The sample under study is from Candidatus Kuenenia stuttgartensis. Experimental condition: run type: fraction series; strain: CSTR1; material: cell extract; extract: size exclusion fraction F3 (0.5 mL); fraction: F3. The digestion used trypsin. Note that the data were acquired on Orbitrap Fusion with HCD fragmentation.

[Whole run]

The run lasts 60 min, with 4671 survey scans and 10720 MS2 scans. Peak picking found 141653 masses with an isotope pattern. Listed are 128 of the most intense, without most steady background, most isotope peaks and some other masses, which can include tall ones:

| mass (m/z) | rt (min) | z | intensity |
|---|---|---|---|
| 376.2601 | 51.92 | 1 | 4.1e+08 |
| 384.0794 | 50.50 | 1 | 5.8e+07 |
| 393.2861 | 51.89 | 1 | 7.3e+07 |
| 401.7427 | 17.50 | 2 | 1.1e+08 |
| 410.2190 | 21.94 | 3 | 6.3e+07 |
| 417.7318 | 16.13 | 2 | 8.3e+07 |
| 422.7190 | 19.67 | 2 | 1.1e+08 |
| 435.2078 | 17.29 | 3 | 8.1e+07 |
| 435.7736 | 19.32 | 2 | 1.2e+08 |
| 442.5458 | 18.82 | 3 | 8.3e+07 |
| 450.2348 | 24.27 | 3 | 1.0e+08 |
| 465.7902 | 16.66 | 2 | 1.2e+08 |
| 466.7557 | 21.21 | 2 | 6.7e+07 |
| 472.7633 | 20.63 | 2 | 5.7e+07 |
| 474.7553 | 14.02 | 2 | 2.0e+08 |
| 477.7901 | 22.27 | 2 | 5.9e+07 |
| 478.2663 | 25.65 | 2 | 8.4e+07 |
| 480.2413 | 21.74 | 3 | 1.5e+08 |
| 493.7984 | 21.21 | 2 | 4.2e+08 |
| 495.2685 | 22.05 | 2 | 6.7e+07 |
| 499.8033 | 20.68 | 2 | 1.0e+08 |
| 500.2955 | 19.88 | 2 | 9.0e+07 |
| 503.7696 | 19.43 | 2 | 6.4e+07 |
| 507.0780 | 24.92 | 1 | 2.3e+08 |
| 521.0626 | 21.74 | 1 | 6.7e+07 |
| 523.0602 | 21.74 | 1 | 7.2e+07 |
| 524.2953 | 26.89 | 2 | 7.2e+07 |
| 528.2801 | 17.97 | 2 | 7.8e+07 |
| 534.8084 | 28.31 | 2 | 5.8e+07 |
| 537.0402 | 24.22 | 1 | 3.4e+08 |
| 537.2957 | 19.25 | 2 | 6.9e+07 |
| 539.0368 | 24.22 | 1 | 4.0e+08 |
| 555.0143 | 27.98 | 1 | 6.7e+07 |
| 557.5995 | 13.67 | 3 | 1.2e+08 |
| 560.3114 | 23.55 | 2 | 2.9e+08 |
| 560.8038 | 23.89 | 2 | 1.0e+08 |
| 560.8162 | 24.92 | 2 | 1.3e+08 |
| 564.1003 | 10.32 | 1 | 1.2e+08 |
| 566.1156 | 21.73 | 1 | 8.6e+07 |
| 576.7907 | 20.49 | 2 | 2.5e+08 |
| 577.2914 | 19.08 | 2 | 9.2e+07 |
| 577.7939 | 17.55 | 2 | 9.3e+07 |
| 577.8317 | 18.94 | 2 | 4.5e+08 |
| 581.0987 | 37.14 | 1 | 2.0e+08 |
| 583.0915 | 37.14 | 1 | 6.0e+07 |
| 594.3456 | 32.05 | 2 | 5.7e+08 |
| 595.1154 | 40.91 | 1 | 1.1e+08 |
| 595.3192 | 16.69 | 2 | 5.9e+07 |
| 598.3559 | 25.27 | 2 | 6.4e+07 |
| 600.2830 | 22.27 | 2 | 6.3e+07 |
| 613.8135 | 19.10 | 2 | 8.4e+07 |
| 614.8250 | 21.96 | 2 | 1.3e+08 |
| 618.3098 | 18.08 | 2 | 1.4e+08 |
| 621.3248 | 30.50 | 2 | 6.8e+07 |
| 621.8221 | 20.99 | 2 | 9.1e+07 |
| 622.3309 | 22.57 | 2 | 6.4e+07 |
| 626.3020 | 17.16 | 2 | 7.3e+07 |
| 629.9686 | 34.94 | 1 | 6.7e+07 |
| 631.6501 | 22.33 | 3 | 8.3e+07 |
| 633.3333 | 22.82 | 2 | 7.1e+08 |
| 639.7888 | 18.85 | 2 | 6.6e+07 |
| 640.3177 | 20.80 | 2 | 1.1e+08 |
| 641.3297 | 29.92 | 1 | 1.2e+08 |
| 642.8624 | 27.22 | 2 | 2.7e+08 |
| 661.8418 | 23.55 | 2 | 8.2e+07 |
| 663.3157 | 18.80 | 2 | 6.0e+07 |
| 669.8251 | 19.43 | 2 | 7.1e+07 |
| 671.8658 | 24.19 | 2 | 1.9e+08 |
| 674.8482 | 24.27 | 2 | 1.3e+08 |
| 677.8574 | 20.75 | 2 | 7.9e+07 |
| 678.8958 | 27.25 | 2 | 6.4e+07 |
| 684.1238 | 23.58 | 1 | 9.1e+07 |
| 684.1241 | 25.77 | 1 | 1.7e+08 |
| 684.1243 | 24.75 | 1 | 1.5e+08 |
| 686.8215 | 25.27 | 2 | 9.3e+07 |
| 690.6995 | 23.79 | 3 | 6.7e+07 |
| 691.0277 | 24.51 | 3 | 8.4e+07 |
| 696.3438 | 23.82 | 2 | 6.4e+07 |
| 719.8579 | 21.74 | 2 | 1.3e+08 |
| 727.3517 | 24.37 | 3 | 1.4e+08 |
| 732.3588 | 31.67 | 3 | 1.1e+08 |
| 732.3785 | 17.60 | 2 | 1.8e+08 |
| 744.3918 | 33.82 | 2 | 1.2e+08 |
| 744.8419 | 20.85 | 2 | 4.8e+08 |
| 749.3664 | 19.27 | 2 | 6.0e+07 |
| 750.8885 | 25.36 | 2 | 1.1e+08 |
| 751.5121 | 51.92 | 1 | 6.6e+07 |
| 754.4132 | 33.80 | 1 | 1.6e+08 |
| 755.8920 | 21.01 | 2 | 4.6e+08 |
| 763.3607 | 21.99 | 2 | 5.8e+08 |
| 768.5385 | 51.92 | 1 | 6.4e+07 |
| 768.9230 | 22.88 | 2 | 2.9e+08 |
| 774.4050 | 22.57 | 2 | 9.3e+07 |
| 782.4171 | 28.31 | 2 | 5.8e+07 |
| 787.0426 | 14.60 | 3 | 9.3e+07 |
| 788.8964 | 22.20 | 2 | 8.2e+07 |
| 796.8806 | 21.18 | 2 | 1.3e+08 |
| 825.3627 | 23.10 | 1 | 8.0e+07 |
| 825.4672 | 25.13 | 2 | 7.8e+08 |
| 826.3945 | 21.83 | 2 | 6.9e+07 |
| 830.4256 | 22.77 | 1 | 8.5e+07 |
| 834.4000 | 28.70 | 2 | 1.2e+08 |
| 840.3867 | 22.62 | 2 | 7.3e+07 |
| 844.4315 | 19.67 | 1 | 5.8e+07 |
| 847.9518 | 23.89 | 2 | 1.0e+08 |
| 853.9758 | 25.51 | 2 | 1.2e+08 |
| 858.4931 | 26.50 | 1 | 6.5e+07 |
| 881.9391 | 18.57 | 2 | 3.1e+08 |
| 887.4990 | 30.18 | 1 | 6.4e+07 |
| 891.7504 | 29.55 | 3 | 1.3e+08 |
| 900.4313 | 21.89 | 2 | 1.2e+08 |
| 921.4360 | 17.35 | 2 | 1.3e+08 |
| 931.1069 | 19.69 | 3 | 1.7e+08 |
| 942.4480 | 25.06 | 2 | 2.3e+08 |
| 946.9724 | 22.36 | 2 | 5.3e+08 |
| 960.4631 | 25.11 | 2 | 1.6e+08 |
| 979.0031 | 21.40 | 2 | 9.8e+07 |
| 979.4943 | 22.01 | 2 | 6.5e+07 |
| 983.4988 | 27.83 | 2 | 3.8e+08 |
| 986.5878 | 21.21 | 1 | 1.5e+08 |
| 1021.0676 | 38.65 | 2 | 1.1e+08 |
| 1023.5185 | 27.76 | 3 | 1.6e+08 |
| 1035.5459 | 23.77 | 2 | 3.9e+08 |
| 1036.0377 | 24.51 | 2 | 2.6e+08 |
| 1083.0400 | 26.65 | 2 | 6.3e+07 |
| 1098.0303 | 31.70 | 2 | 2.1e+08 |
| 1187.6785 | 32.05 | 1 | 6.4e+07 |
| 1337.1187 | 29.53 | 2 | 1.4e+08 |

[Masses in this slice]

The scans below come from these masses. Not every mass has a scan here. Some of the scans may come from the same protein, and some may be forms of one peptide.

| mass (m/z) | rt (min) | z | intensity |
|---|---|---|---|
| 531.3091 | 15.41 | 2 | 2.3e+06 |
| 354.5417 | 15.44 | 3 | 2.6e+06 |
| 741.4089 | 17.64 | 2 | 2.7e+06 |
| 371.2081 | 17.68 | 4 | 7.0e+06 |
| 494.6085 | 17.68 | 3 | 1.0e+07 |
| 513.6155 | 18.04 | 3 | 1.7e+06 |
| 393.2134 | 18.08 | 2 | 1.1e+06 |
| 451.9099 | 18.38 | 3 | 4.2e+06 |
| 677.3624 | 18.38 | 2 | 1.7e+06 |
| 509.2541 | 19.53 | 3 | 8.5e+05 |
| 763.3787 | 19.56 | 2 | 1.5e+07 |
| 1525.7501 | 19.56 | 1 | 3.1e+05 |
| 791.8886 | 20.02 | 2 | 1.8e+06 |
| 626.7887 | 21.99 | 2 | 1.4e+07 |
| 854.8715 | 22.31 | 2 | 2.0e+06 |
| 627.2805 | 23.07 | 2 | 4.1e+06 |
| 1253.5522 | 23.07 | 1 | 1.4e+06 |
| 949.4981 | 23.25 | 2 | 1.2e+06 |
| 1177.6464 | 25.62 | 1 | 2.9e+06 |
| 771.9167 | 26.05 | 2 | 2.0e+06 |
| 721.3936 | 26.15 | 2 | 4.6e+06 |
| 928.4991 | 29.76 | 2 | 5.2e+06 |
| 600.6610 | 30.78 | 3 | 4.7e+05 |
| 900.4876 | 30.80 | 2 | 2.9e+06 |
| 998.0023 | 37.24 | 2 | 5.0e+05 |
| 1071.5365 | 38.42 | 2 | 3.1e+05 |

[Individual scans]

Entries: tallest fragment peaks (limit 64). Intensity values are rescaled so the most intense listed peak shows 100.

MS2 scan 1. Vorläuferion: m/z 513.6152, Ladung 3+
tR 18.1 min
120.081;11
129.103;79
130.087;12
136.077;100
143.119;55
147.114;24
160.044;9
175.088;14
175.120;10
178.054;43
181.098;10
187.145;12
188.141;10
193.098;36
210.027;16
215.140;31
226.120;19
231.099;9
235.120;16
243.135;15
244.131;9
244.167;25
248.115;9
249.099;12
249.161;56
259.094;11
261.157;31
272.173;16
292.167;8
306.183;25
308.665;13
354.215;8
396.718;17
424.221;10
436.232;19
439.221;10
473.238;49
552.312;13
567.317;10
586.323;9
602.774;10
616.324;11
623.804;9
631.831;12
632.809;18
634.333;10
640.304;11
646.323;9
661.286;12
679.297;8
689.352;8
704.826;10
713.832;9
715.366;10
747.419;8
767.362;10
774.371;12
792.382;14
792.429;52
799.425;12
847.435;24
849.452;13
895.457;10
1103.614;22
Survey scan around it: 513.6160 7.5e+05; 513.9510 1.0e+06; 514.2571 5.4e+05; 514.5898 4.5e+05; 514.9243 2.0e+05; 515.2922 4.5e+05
Peak annotations: 129.103 = y1-H2O | 130.087 = y1-NH3 | 136.077 = immonium Y | 147.114 = y1 | 308.665 = b5-H2O^2+ | 354.215 = int(PQK) | 396.718 = y6^2+ | 436.232 = b3 | 439.221 = y3 | 552.312 = y9^2+ | 567.317 = y4 | 616.324 = b5-H2O | 634.333 = b5 | 646.323 = int(PQKYE) | 747.419 = b6 | 792.429 = y6 | 1103.614 = y9
Suggested sequence: IQH[Carbamidomethyl]PTLPQKYEK (45%); or [Carbamidomethyl]-IQHPTLPQKYEK (25%)
The site of the modification is ambiguous.

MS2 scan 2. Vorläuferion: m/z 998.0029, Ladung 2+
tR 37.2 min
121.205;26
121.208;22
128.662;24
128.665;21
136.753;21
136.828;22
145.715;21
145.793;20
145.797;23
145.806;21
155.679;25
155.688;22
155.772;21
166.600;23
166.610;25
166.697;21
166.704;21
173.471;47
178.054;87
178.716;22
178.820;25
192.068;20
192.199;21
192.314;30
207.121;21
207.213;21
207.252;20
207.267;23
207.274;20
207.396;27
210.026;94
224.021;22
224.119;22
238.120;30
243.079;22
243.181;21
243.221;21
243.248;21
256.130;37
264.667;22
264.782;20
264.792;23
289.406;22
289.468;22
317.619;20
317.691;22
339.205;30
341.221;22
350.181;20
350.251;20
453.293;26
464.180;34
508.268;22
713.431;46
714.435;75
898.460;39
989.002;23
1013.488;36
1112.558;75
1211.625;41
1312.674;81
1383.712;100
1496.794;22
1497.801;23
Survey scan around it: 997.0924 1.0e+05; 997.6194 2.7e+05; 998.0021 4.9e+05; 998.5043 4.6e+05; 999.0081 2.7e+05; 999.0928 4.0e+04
Peak annotations: 238.120 = int(PGT-H2O) | 256.130 = int(PGT) | 508.268 = y3 | 898.460 = y6 | 989.002 = precursor-H2O^2+ | 1013.488 = y7 | 1112.558 = y8 | 1211.625 = y9 | 1312.674 = y10 | 1383.712 = y11 | 1496.794 = y12 | 1497.801 = y12 13C
Suggested sequence: QDPGTIATVVDNYLFWR (99%)

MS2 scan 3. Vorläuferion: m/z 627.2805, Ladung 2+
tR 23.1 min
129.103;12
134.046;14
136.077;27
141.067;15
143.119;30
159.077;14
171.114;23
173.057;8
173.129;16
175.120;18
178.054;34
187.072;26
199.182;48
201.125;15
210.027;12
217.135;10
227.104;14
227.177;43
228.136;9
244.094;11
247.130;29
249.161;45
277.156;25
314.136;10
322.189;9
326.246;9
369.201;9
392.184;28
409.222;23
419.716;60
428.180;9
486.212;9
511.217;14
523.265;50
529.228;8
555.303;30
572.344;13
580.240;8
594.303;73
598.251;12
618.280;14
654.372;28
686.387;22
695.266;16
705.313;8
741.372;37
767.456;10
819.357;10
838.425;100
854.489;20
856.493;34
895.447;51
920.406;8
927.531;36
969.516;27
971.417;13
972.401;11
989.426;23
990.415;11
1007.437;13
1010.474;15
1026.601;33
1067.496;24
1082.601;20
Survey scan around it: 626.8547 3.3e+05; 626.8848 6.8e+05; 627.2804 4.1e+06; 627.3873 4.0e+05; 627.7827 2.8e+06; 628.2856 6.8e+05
Peak annotations: 159.077 = a2 | 175.120 = y1 | 187.072 = b2 | 244.094 = b3 | 322.189 = y2 | 409.222 = y3 | 419.716 = y7^2+ | 523.265 = y4 | 594.303 = y5 | 618.280 = precursor-H2O^2+ | 741.372 = y6 | 838.425 = y7 | 895.447 = y8 | 1010.474 = y9 | 1067.496 = y10
Suggested sequence: ADGN[Deamidated]GPFANSFR (99%)

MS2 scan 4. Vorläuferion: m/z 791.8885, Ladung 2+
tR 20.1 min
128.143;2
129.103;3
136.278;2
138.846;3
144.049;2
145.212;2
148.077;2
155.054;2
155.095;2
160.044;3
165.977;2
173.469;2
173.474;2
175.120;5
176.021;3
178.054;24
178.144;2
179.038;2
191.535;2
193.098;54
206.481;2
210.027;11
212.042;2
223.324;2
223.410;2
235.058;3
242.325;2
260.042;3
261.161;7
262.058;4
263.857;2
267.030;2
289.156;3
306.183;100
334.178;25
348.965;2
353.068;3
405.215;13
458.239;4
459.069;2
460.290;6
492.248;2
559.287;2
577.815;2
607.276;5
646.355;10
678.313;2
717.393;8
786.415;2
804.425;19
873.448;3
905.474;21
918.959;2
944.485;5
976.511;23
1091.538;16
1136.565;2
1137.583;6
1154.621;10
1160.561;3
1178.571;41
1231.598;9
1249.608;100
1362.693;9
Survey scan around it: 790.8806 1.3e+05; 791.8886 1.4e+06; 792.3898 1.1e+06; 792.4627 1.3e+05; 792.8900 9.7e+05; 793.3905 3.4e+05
Peak annotations: 175.120 = y1 | 193.098 = a1 | 306.183 = a2 | 334.178 = b2 | 405.215 = b3 | 460.290 = y4 | 492.248 = b4 | 607.276 = b5 | 646.355 = y6 | 678.313 = b6 | 717.393 = y7 | 786.415 = y8-H2O | 804.425 = y8 | 905.474 = y9 | 976.511 = y10 | 1091.538 = y11 | 1160.561 = y12-H2O | 1178.571 = y12 | 1231.598 = y13-H2O | 1249.608 = y13 | 1362.693 = y14
Suggested sequence: [Carbamidomethyl]-YIASDATSAGEATIR (85%)

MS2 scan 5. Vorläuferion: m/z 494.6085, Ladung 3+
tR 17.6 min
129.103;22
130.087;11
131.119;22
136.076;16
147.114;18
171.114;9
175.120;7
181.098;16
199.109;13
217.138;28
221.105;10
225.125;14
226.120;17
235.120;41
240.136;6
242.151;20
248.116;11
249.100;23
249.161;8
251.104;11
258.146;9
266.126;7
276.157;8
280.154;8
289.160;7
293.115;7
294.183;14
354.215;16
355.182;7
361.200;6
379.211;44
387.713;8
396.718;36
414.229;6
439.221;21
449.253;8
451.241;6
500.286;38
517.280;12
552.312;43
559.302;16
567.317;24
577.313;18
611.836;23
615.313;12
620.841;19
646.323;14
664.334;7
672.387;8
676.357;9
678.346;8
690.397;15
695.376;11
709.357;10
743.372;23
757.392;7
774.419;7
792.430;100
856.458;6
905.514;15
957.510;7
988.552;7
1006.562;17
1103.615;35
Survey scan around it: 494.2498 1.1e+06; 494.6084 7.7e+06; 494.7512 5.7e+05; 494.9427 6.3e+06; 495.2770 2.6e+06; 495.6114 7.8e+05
Peak annotations: 129.103 = y1-H2O | 130.087 = y1-NH3 | 136.076 = immonium Y | 147.114 = y1 | 171.114 = int(PT-CO) | 181.098 = int(PT-H2O) | 199.109 = int(PT) | 225.125 = b2-NH3 | 226.120 = int(PQ) | 235.120 = int(HP) | 242.151 = b2 | 258.146 = y2-H2O | 266.126 = int(QH) | 276.157 = y2 | 280.154 = b5-H2O^2+ | 289.160 = b5^2+ | 293.115 = int(YE) | 354.215 = int(PQK) | 361.200 = b3-H2O | 379.211 = b3 | 387.713 = y6-H2O^2+ | 396.718 = y6^2+ | 414.229 = y10^3+ | 439.221 = y3 | 449.253 = b8-H2O^2+ | 517.280 = int(PQKY) | 552.312 = y9^2+ | 559.302 = b5-H2O | 567.317 = y4 | 577.313 = b5 | 611.836 = y10-H2O^2+ | 620.841 = y10^2+ | 646.323 = int(PQKYE) | 672.387 = b6-H2O | 676.357 = y11-NH3^2+ | 678.346 = y5-NH3 | 690.397 = b6 | 695.376 = y5 | 774.419 = y6-H2O | 792.430 = y6 | 905.514 = y7 | 988.552 = y8-H2O | 1006.562 = y8 | 1103.615 = y9
Suggested sequence: IQHPTLPQKYEK (99%)

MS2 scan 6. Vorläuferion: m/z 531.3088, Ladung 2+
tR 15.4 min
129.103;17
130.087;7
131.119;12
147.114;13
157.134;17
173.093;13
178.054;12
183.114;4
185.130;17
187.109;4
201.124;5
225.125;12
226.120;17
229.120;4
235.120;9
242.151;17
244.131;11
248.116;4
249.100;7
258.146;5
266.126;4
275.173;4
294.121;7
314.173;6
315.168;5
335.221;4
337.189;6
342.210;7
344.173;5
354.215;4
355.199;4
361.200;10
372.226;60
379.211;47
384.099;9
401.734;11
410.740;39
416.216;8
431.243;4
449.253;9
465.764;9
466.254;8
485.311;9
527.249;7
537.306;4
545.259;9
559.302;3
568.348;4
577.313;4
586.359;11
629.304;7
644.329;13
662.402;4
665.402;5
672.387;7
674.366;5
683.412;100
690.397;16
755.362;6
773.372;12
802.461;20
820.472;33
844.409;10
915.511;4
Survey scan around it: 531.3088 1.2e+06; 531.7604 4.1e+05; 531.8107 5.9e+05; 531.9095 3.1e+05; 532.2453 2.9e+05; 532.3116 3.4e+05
Against scan 5, this peptide measures about 420.20 Da lighter. The peaks in common include that scan's b2, b3, b5, b6 and y1. Shifted by that mass: that scan's y5 to 275.173 (y2 here), y6 to 372.226 (y3 here), y7 to 485.311 (y4 here), y8 to 586.359 (y5 here), y9 to 683.412 (y6 here).
Peak annotations: 129.103 = y1-H2O | 130.087 = y1-NH3 | 147.114 = y1 | 225.125 = b2-NH3 | 226.120 = int(PQ) | 235.120 = int(HP) | 242.151 = b2 | 258.146 = y2-NH3 | 266.126 = int(QH) | 275.173 = y2 | 337.189 = b6-NH3^2+ | 342.210 = y6^2+ | 354.215 = y3-H2O | 355.199 = y3-NH3 | 361.200 = b3-H2O | 372.226 = y3 | 379.211 = b3 | 401.734 = y7-H2O^2+ | 410.740 = y7^2+ | 449.253 = b8-H2O^2+ | 465.764 = y8-H2O^2+ | 466.254 = y8-NH3^2+ | 485.311 = y4 | 537.306 = int(PTLPQ) | 559.302 = b5-H2O | 568.348 = y5-H2O | 577.313 = b5 | 586.359 = y5 | 662.402 = a6 | 665.402 = y6-H2O | 672.387 = b6-H2O | 683.412 = y6 | 690.397 = b6 | 802.461 = y7-H2O | 820.472 = y7 | 915.511 = b8
Suggested sequence: IQHPTLPQK (99%)

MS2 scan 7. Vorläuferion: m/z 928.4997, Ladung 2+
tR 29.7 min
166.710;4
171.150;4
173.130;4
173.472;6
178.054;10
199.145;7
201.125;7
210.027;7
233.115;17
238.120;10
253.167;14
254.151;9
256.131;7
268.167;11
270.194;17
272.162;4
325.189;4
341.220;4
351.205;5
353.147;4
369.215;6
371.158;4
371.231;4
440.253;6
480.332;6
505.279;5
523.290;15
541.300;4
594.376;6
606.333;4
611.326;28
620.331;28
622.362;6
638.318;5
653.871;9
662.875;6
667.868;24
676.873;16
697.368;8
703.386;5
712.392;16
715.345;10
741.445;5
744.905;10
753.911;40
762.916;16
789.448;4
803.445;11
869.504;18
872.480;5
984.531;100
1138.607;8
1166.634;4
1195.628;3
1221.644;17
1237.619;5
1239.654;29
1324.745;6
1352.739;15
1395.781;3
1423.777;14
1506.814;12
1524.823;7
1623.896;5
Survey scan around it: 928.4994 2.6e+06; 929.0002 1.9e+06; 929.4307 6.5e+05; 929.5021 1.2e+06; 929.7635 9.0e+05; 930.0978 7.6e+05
Peak annotations: 171.150 = int(VV-CO) | 173.130 = int(TV-CO) | 199.145 = int(VV) | 201.125 = int(TV) | 233.115 = y2 | 238.120 = int(PGT-H2O) | 253.167 = b2-NH3 | 254.151 = int(GTI-H2O) | 256.131 = int(PGT) | 270.194 = b2 | 272.162 = int(GTI) | 325.189 = int(PIN) | 369.215 = int(PGTI) | 371.158 = int(DPGT) | 371.231 = int(ATVV) | 440.253 = int(PGTIA) | 480.332 = b4 | 541.300 = b9^2+ | 594.376 = b5 | 611.326 = b11-H2O^2+ | 620.331 = b11^2+ | 667.868 = b12-H2O^2+ | 676.873 = b12^2+ | 703.386 = b13-H2O^2+ | 712.392 = b13^2+ | 715.345 = int(PINFQD) | 741.445 = b6 | 753.911 = b14-H2O^2+ | 762.916 = b14^2+ | 803.445 = b15-H2O^2+ | 869.504 = b7 | 872.480 = y9 | 984.531 = b8 | 1138.607 = b10 | 1221.644 = b11-H2O | 1239.654 = b11 | 1324.745 = a12 | 1352.739 = b12 | 1395.781 = a13 | 1423.777 = b13 | 1506.814 = b14-H2O | 1524.823 = b14 | 1623.896 = b15
Suggested sequence: LRPINFQDPGTIATVVD (99%)

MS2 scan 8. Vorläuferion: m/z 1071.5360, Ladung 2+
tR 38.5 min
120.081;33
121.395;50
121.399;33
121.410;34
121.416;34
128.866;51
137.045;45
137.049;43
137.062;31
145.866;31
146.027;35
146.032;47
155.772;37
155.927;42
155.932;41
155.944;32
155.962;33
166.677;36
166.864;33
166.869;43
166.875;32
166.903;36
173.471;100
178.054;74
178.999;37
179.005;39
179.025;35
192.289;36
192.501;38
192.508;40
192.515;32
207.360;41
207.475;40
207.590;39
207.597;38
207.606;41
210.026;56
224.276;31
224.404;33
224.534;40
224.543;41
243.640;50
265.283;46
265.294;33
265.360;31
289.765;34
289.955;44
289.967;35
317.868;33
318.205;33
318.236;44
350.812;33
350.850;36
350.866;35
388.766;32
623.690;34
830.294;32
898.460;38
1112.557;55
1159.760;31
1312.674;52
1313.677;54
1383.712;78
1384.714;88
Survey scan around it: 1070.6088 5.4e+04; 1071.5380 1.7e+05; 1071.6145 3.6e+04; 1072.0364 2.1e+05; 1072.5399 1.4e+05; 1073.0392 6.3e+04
Relative to scan 2, this peptide measures about 147.07 Da heavier. Shared peaks include scan 2's y6, y8, y10 and y11.
Peak annotations: 120.081 = immonium F | 898.460 = y6 | 1112.557 = y8 | 1312.674 = y10 | 1313.677 = y10 13C | 1383.712 = y11 | 1384.714 = y11 13C
Suggested sequence: FQDPGTIATVVDNYLFWR (60%)

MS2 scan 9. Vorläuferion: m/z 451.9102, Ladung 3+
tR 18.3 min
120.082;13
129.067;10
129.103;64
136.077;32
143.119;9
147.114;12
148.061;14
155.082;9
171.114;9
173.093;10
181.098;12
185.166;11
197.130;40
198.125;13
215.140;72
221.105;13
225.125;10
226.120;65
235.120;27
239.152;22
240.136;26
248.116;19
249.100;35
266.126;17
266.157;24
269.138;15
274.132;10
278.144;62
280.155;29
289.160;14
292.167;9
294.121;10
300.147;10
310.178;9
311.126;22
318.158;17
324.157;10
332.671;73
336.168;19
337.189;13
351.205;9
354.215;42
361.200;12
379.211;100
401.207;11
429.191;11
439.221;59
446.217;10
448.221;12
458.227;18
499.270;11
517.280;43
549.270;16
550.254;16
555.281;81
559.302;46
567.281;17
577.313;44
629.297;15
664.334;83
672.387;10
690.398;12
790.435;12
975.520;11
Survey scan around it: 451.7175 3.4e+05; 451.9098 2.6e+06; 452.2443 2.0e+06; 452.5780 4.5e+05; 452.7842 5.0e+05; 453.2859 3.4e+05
Compared with scan 5, the neutral mass is about 128.09 Da lighter. Recurring here: scan 5's b3, b5, b5^2+ and b6. Shifted by that mass: that scan's y2 to 148.061 (y1 here), y3 to 311.126 (y2 here), y4 to 439.221 (y3 here), y5 to 567.281 (y4 here), y6 to 664.334 (y5 here).
Peak annotations: 136.077 = immonium Y | 148.061 = y1 | 225.125 = b2-NH3 | 280.155 = b5-H2O^2+ | 289.160 = b5^2+ | 311.126 = y2 | 318.158 = int(HPT-H2O) | 324.157 = y5-NH3^2+ | 332.671 = y5^2+ | 336.168 = int(HPT) | 337.189 = b6-NH3^2+ | 354.215 = int(PQK) | 361.200 = b3-H2O | 379.211 = b3 | 439.221 = y3 | 517.280 = int(PQKY) | 549.270 = y4-H2O | 550.254 = y4-NH3 | 559.302 = b5-H2O | 567.281 = y4 | 577.313 = b5 | 664.334 = y5 | 672.387 = b6-H2O | 690.398 = b6 | 975.520 = y8
Suggested sequence: IQHPTLPQKYE (99%)

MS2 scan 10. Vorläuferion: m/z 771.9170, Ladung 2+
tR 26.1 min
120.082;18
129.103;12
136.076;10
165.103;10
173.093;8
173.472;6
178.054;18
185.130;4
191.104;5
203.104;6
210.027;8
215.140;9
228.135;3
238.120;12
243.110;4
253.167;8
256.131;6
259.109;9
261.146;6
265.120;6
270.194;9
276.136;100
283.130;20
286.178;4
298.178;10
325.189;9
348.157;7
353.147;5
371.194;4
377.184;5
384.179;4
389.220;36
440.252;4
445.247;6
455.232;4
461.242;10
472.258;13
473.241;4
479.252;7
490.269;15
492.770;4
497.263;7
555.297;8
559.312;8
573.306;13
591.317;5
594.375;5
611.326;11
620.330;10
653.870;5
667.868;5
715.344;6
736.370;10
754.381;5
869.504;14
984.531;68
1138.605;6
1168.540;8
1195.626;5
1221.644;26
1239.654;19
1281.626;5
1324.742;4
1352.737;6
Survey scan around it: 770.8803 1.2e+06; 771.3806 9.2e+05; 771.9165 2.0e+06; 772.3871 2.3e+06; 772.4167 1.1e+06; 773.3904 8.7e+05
Against scan 7, the neutral mass is about 313.17 Da lighter. The peaks in common include scan 7's b2, b5, b7, b8, b10, b11, b11^2+ and b12. Moved by the same mass: that scan's y9 to 559.312 (y6 here).
Peak annotations: 120.082 = immonium F | 173.093 = y2-H2O | 191.104 = y2 | 238.120 = int(PGT-H2O) | 253.167 = b2-NH3 | 256.131 = int(PGT) | 270.194 = b2 | 286.178 = y3-H2O | 325.189 = int(PIN) | 440.252 = int(PGTIA) | 472.258 = int(PINF) | 492.770 = b8^2+ | 559.312 = y6 | 594.375 = b5 | 611.326 = b11-H2O^2+ | 620.330 = b11^2+ | 667.868 = b12-H2O^2+ | 715.344 = int(PINFQD) | 869.504 = b7 | 984.531 = b8 | 1138.605 = b10 | 1221.644 = b11-H2O | 1239.654 = b11 | 1324.742 = a12 | 1352.737 = b12
Suggested sequence: LRPINFQDPGTIAT (99%)

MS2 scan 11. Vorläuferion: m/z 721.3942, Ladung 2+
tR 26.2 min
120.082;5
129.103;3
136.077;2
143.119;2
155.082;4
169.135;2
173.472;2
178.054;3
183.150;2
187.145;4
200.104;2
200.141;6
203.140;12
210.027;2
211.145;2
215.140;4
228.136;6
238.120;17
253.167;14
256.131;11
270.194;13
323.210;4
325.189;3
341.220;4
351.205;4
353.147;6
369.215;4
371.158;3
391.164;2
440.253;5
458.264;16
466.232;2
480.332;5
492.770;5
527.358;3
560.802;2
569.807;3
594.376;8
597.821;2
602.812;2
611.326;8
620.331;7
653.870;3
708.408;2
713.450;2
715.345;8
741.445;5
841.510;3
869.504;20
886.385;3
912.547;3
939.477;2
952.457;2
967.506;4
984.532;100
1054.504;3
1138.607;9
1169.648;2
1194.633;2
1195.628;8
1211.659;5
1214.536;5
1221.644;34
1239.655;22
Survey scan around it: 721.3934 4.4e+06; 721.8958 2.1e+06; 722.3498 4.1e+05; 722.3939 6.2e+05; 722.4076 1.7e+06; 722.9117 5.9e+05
Compared with scan 10, the neutral mass is about 101.05 Da lighter. Shared peaks include that scan's b2, b5, b7, b8, b8^2+, b10, b11 and b11^2+. Moved by the same mass: scan 10's y6 to 458.264 (y5 here).
Peak annotations: 120.082 = immonium F | 155.082 = int(PG) | 183.150 = int(PI-CO) | 187.145 = int(TI-CO) | 200.141 = int(IN-CO) | 203.140 = y2 | 211.145 = int(PI) | 215.140 = int(TI) | 228.136 = int(IN) | 238.120 = int(PGT-H2O) | 253.167 = b2-NH3 | 256.131 = int(PGT) | 270.194 = b2 | 325.189 = int(PIN) | 369.215 = int(PGTI) | 371.158 = int(DPGT) | 391.164 = int(FQD) | 440.253 = y5-H2O | 458.264 = y5 | 480.332 = b4 | 492.770 = b8^2+ | 560.802 = b10-H2O^2+ | 569.807 = b10^2+ | 594.376 = b5 | 611.326 = b11-H2O^2+ | 620.331 = b11^2+ | 713.450 = a6 | 715.345 = int(PINFQD) | 741.445 = b6 | 841.510 = a7 | 869.504 = b7 | 967.506 = b8-NH3 | 984.532 = b8 | 1138.607 = b10 | 1211.659 = a11 | 1221.644 = b11-H2O | 1239.655 = b11
Suggested sequence: LRPINFQDPGTIA (99%)

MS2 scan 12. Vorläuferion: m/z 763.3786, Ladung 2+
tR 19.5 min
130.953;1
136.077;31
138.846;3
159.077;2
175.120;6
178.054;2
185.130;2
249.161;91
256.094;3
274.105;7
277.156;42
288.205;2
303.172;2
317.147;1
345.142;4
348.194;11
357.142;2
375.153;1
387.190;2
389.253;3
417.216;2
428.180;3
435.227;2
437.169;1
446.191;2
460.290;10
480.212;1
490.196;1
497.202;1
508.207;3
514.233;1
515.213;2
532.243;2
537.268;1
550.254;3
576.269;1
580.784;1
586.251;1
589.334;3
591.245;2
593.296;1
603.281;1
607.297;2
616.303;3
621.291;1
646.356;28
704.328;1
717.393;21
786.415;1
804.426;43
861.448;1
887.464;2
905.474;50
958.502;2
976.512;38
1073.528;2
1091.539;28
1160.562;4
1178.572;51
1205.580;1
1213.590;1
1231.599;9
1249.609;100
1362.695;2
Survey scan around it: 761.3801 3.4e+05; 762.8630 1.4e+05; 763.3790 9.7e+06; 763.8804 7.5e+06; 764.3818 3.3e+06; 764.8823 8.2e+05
Compared with scan 4, the neutral mass is about 57.02 Da lighter. Shared peaks include scan 4's y7, y8, y9, y10, y11, y12, y13 and y14. Shifted by that mass: scan 4's b2 to 277.156, b3 to 348.194, b4 to 435.227, b5 to 550.254, b6 to 621.291.
Peak annotations: 136.077 = immonium Y | 159.077 = int(AS) | 175.120 = y1 | 185.130 = int(IA) | 249.161 = a2 | 256.094 = int(ASD-H2O) | 274.105 = int(ASD) | 277.156 = b2 | 288.205 = y2 | 317.147 = int(TSAG) | 345.142 = int(ASDA) | 348.194 = b3 | 375.153 = int(SDAT) | 387.190 = int(IASD) | 389.253 = y3 | 417.216 = b4-H2O | 435.227 = b4 | 460.290 = y4 | 532.243 = b5-H2O | 537.268 = y11-H2O^2+ | 550.254 = b5 | 580.784 = y12-H2O^2+ | 589.334 = y5 | 593.296 = a6 | 603.281 = b6-H2O | 616.303 = y13-H2O^2+ | 621.291 = b6 | 646.356 = y6 | 704.328 = b7-H2O | 717.393 = y7 | 786.415 = y8-H2O | 804.426 = y8 | 887.464 = y9-H2O | 905.474 = y9 | 958.502 = y10-H2O | 976.512 = y10 | 1073.528 = y11-H2O | 1091.539 = y11 | 1160.562 = y12-H2O | 1178.572 = y12 | 1231.599 = y13-H2O | 1249.609 = y13 | 1362.695 = y14
Suggested sequence: YIASDATSAGEATIR (99%)

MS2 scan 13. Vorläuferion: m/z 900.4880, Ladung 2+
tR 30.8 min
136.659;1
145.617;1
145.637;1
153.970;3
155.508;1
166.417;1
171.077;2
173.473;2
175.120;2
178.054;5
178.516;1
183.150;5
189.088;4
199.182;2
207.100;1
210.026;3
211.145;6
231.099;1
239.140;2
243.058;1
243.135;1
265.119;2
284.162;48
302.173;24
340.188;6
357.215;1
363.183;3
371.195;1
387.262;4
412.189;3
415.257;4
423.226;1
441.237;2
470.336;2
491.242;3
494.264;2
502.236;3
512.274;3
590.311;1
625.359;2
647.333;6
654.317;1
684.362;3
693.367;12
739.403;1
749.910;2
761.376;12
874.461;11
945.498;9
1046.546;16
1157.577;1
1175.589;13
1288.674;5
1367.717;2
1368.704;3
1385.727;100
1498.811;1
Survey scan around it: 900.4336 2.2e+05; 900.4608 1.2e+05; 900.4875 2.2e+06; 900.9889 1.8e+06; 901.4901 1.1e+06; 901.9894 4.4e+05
Peak annotations: 171.077 = b2-H2O | 175.120 = y1 | 183.150 = int(IP-CO) | 189.088 = b2 | 211.145 = int(IP) | 231.099 = int(ET) | 243.135 = int(LE) | 284.162 = b3-H2O | 302.173 = b3 | 340.188 = int(PLE) | 363.183 = y3 | 387.262 = a4 | 415.257 = b4 | 441.237 = int(PLET) | 491.242 = y4 | 512.274 = int(PLETA) | 590.311 = y5 | 625.359 = int(PLETAI) | 647.333 = y6 | 684.362 = y13-H2O^2+ | 693.367 = y13^2+ | 749.910 = y14^2+ | 761.376 = y7 | 874.461 = y8 | 945.498 = y9 | 1046.546 = y10 | 1157.577 = y11-H2O | 1175.589 = y11 | 1288.674 = y12 | 1367.717 = y13-H2O | 1368.704 = y13-NH3 | 1385.727 = y13 | 1498.811 = y14
Suggested sequence: STLIPLETAINGVQGMR (99%)

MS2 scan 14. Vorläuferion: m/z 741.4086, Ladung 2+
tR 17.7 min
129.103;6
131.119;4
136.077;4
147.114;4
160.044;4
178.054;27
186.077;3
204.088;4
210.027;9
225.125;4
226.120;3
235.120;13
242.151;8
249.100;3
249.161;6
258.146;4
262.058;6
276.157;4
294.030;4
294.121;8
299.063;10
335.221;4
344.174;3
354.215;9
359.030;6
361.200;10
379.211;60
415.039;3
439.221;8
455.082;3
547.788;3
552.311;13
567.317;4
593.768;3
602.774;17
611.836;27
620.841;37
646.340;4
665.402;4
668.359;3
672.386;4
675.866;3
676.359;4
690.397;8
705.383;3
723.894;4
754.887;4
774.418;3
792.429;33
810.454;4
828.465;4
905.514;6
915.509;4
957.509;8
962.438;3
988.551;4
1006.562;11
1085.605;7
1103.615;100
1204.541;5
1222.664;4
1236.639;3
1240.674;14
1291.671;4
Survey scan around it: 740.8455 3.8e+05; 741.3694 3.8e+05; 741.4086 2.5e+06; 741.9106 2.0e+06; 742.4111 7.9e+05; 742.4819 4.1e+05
The same neutral mass as scan 5, at another charge and at about the same time. The peaks in common include scan 5's y3, y4, y6, y7, y8, y9, y9^2+ and y10^2+.
Peak annotations: 129.103 = y1-H2O | 136.077 = immonium Y | 147.114 = y1 | 225.125 = b2-NH3 | 226.120 = int(PQ) | 235.120 = int(HP) | 242.151 = b2 | 258.146 = y2-H2O | 276.157 = y2 | 354.215 = int(PQK) | 361.200 = b3-H2O | 379.211 = b3 | 439.221 = y3 | 552.311 = y9^2+ | 567.317 = y4 | 611.836 = y10-H2O^2+ | 620.841 = y10^2+ | 665.402 = int(PTLPQK) | 668.359 = b11^2+ | 672.386 = b6-H2O | 675.866 = y11-H2O^2+ | 676.359 = y11-NH3^2+ | 690.397 = b6 | 774.418 = y6-H2O | 792.429 = y6 | 905.514 = y7 | 915.509 = b8 | 988.551 = y8-H2O | 1006.562 = y8 | 1085.605 = y9-H2O | 1103.615 = y9 | 1222.664 = y10-H2O | 1240.674 = y10
Suggested sequence: IQHPTLPQKYEK (99%)

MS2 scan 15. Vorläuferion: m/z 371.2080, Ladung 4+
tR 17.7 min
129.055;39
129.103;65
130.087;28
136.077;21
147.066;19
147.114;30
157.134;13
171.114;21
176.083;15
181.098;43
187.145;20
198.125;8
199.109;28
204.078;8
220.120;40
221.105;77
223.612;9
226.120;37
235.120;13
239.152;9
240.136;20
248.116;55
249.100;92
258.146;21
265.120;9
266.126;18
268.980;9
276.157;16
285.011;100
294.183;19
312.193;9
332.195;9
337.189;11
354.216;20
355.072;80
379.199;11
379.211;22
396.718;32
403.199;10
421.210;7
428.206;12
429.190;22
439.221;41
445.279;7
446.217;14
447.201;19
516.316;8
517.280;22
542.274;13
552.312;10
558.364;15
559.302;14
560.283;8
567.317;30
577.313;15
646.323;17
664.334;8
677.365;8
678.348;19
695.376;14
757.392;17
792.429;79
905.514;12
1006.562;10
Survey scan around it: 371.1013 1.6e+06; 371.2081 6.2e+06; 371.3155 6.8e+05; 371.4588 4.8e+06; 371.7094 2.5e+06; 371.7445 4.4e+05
Same neutral mass as scan 14, in a different charge state and at about the same time. The peaks in common include scan 14's y1, y2, y3, y4, y6, y7, y8 and y9^2+.
Peak annotations: 129.103 = y1-H2O | 130.087 = y1-NH3 | 136.077 = immonium Y | 147.114 = y1 | 258.146 = y2-H2O | 276.157 = y2 | 294.183 = int(PTL-H2O) | 312.193 = int(PTL) | 337.189 = b6-NH3^2+ | 354.216 = int(PQK) | 379.211 = b3 | 396.718 = y6^2+ | 421.210 = y3-H2O | 439.221 = y3 | 517.280 = int(PQKY) | 552.312 = y9^2+ | 559.302 = b5-H2O | 560.283 = b5-NH3 | 567.317 = y4 | 577.313 = b5 | 646.323 = int(PQKYE) | 677.365 = y5-H2O | 678.348 = y5-NH3 | 695.376 = y5 | 792.429 = y6 | 905.514 = y7 | 1006.562 = y8
Suggested sequence: IQHPTLPQKYEK (99%)

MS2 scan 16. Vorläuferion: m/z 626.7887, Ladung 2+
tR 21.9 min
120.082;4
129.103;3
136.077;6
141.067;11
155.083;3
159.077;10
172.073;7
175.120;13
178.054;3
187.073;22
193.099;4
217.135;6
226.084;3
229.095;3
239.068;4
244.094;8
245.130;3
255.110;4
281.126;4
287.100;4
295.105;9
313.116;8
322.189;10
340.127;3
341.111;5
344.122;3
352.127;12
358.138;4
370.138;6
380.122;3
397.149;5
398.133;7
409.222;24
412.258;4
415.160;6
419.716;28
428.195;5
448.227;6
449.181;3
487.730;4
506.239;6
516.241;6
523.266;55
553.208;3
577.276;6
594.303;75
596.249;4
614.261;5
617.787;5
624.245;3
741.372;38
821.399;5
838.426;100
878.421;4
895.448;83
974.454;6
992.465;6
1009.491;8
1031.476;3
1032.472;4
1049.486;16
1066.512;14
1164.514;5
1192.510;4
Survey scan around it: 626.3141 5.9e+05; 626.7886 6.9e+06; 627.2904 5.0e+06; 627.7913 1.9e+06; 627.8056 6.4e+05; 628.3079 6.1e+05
Compared with scan 3, the neutral mass is about 0.98 Da lighter. Shared peaks include that scan's y2, y3, y4, y5, y6, y7, y7^2+ and y8. Moved by the same mass: scan 3's y9 to 1009.491, y10 to 1066.512.
Peak annotations: 120.082 = immonium F | 155.083 = int(GP) | 159.077 = a2 | 172.073 = int(GN) | 175.120 = y1 | 187.073 = b2 | 217.135 = int(PF-CO) | 226.084 = b3-H2O | 229.095 = int(GNG) | 244.094 = b3 | 245.130 = int(PF) | 287.100 = int(DGN) | 322.189 = y2 | 340.127 = b4-H2O | 341.111 = b4-NH3 | 344.122 = int(DGNG) | 358.138 = b4 | 397.149 = b5-H2O | 398.133 = b5-NH3 | 409.222 = y3 | 415.160 = b5 | 419.716 = y7^2+ | 448.227 = y8^2+ | 506.239 = y4-NH3 | 523.266 = y4 | 577.276 = y5-NH3 | 594.303 = y5 | 617.787 = precursor-H2O^2+ | 741.372 = y6 | 821.399 = y7-NH3 | 838.426 = y7 | 878.421 = y8-NH3 | 895.448 = y8 | 992.465 = y9-NH3 | 1009.491 = y9 | 1049.486 = y10-NH3 | 1066.512 = y10 | 1164.514 = y11-NH3
Suggested sequence: ADGNGPFANSFR (99%)

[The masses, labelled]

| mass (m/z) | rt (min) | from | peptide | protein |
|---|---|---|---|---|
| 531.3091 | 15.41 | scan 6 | IQHPTLPQK | Hypothetical (Monoheme) protein (Q1PZE7) |
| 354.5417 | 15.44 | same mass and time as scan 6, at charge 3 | IQHPTLPQK | Hypothetical (Monoheme) protein (Q1PZE7) |
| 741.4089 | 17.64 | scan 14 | IQHPTLPQKYEK | Hypothetical (Monoheme) protein (Q1PZE7) |
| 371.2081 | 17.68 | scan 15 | IQHPTLPQKYEK | Hypothetical (Monoheme) protein (Q1PZE7) |
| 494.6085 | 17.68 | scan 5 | IQHPTLPQKYEK | Hypothetical (Monoheme) protein (Q1PZE7) |
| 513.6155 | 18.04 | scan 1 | IQH[Carbamidomethyl]PTLPQKYEK (only a guess) | Hypothetical (Monoheme) protein (Q1PZE7), if the peptide is right |
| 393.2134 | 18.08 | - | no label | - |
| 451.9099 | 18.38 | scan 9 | IQHPTLPQKYE | Hypothetical (Monoheme) protein (Q1PZE7) |
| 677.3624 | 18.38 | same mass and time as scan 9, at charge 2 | IQHPTLPQKYE | Hypothetical (Monoheme) protein (Q1PZE7) |
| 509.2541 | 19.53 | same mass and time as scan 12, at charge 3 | YIASDATSAGEATIR | acrB |
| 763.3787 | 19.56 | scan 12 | YIASDATSAGEATIR | acrB |
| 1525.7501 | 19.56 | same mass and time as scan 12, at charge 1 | YIASDATSAGEATIR | acrB |
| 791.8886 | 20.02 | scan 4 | [Carbamidomethyl]-YIASDATSAGEATIR | acrB |
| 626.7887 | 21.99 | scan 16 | ADGNGPFANSFR | Hypothetical (Monoheme) protein (Q1PZE7) |
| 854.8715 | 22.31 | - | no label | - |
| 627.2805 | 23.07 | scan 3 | ADGN[Deamidated]GPFANSFR | Hypothetical (Monoheme) protein (Q1PZE7) |
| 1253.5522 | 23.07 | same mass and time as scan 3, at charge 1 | ADGN[Deamidated]GPFANSFR | Hypothetical (Monoheme) protein (Q1PZE7) |
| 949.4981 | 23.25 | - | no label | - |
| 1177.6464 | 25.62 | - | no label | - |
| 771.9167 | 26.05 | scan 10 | LRPINFQDPGTIAT | Hypothetical (Monoheme) protein (Q1PZE7) |
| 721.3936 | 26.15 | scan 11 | LRPINFQDPGTIA | Hypothetical (Monoheme) protein (Q1PZE7) |
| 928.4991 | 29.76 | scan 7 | LRPINFQDPGTIATVVD | Hypothetical (Monoheme) protein (Q1PZE7) |
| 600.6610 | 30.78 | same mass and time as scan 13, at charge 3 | STLIPLETAINGVQGMR | acrB |
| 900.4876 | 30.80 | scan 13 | STLIPLETAINGVQGMR | acrB |
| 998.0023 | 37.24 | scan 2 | QDPGTIATVVDNYLFWR | Hypothetical (Monoheme) protein (Q1PZE7) |
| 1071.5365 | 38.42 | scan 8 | FQDPGTIATVVDNYLFWR (uncertain) | Hypothetical (Monoheme) protein (Q1PZE7), if the peptide is right |

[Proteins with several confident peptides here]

- Scans 2, 3, 5, 6, 7, 9, 10, 11, 14, 15 and 16: 8 peptides of Hypothetical (Monoheme) protein (KsCSTR_07900, Q1PZE7, Kuenenia stuttgartiensis). These scans cover residues 122-133 and 169-203 of its 256 residues. Scans 1 and 8 may belong here too.
- Scans 4, 12 and 13: 2 peptides of Efflux pump membrane transporter BepE (acrB, Q1Q0X7, Kuenenia stuttgartiensis). These scans cover residues 60-91 of its 1078 residues.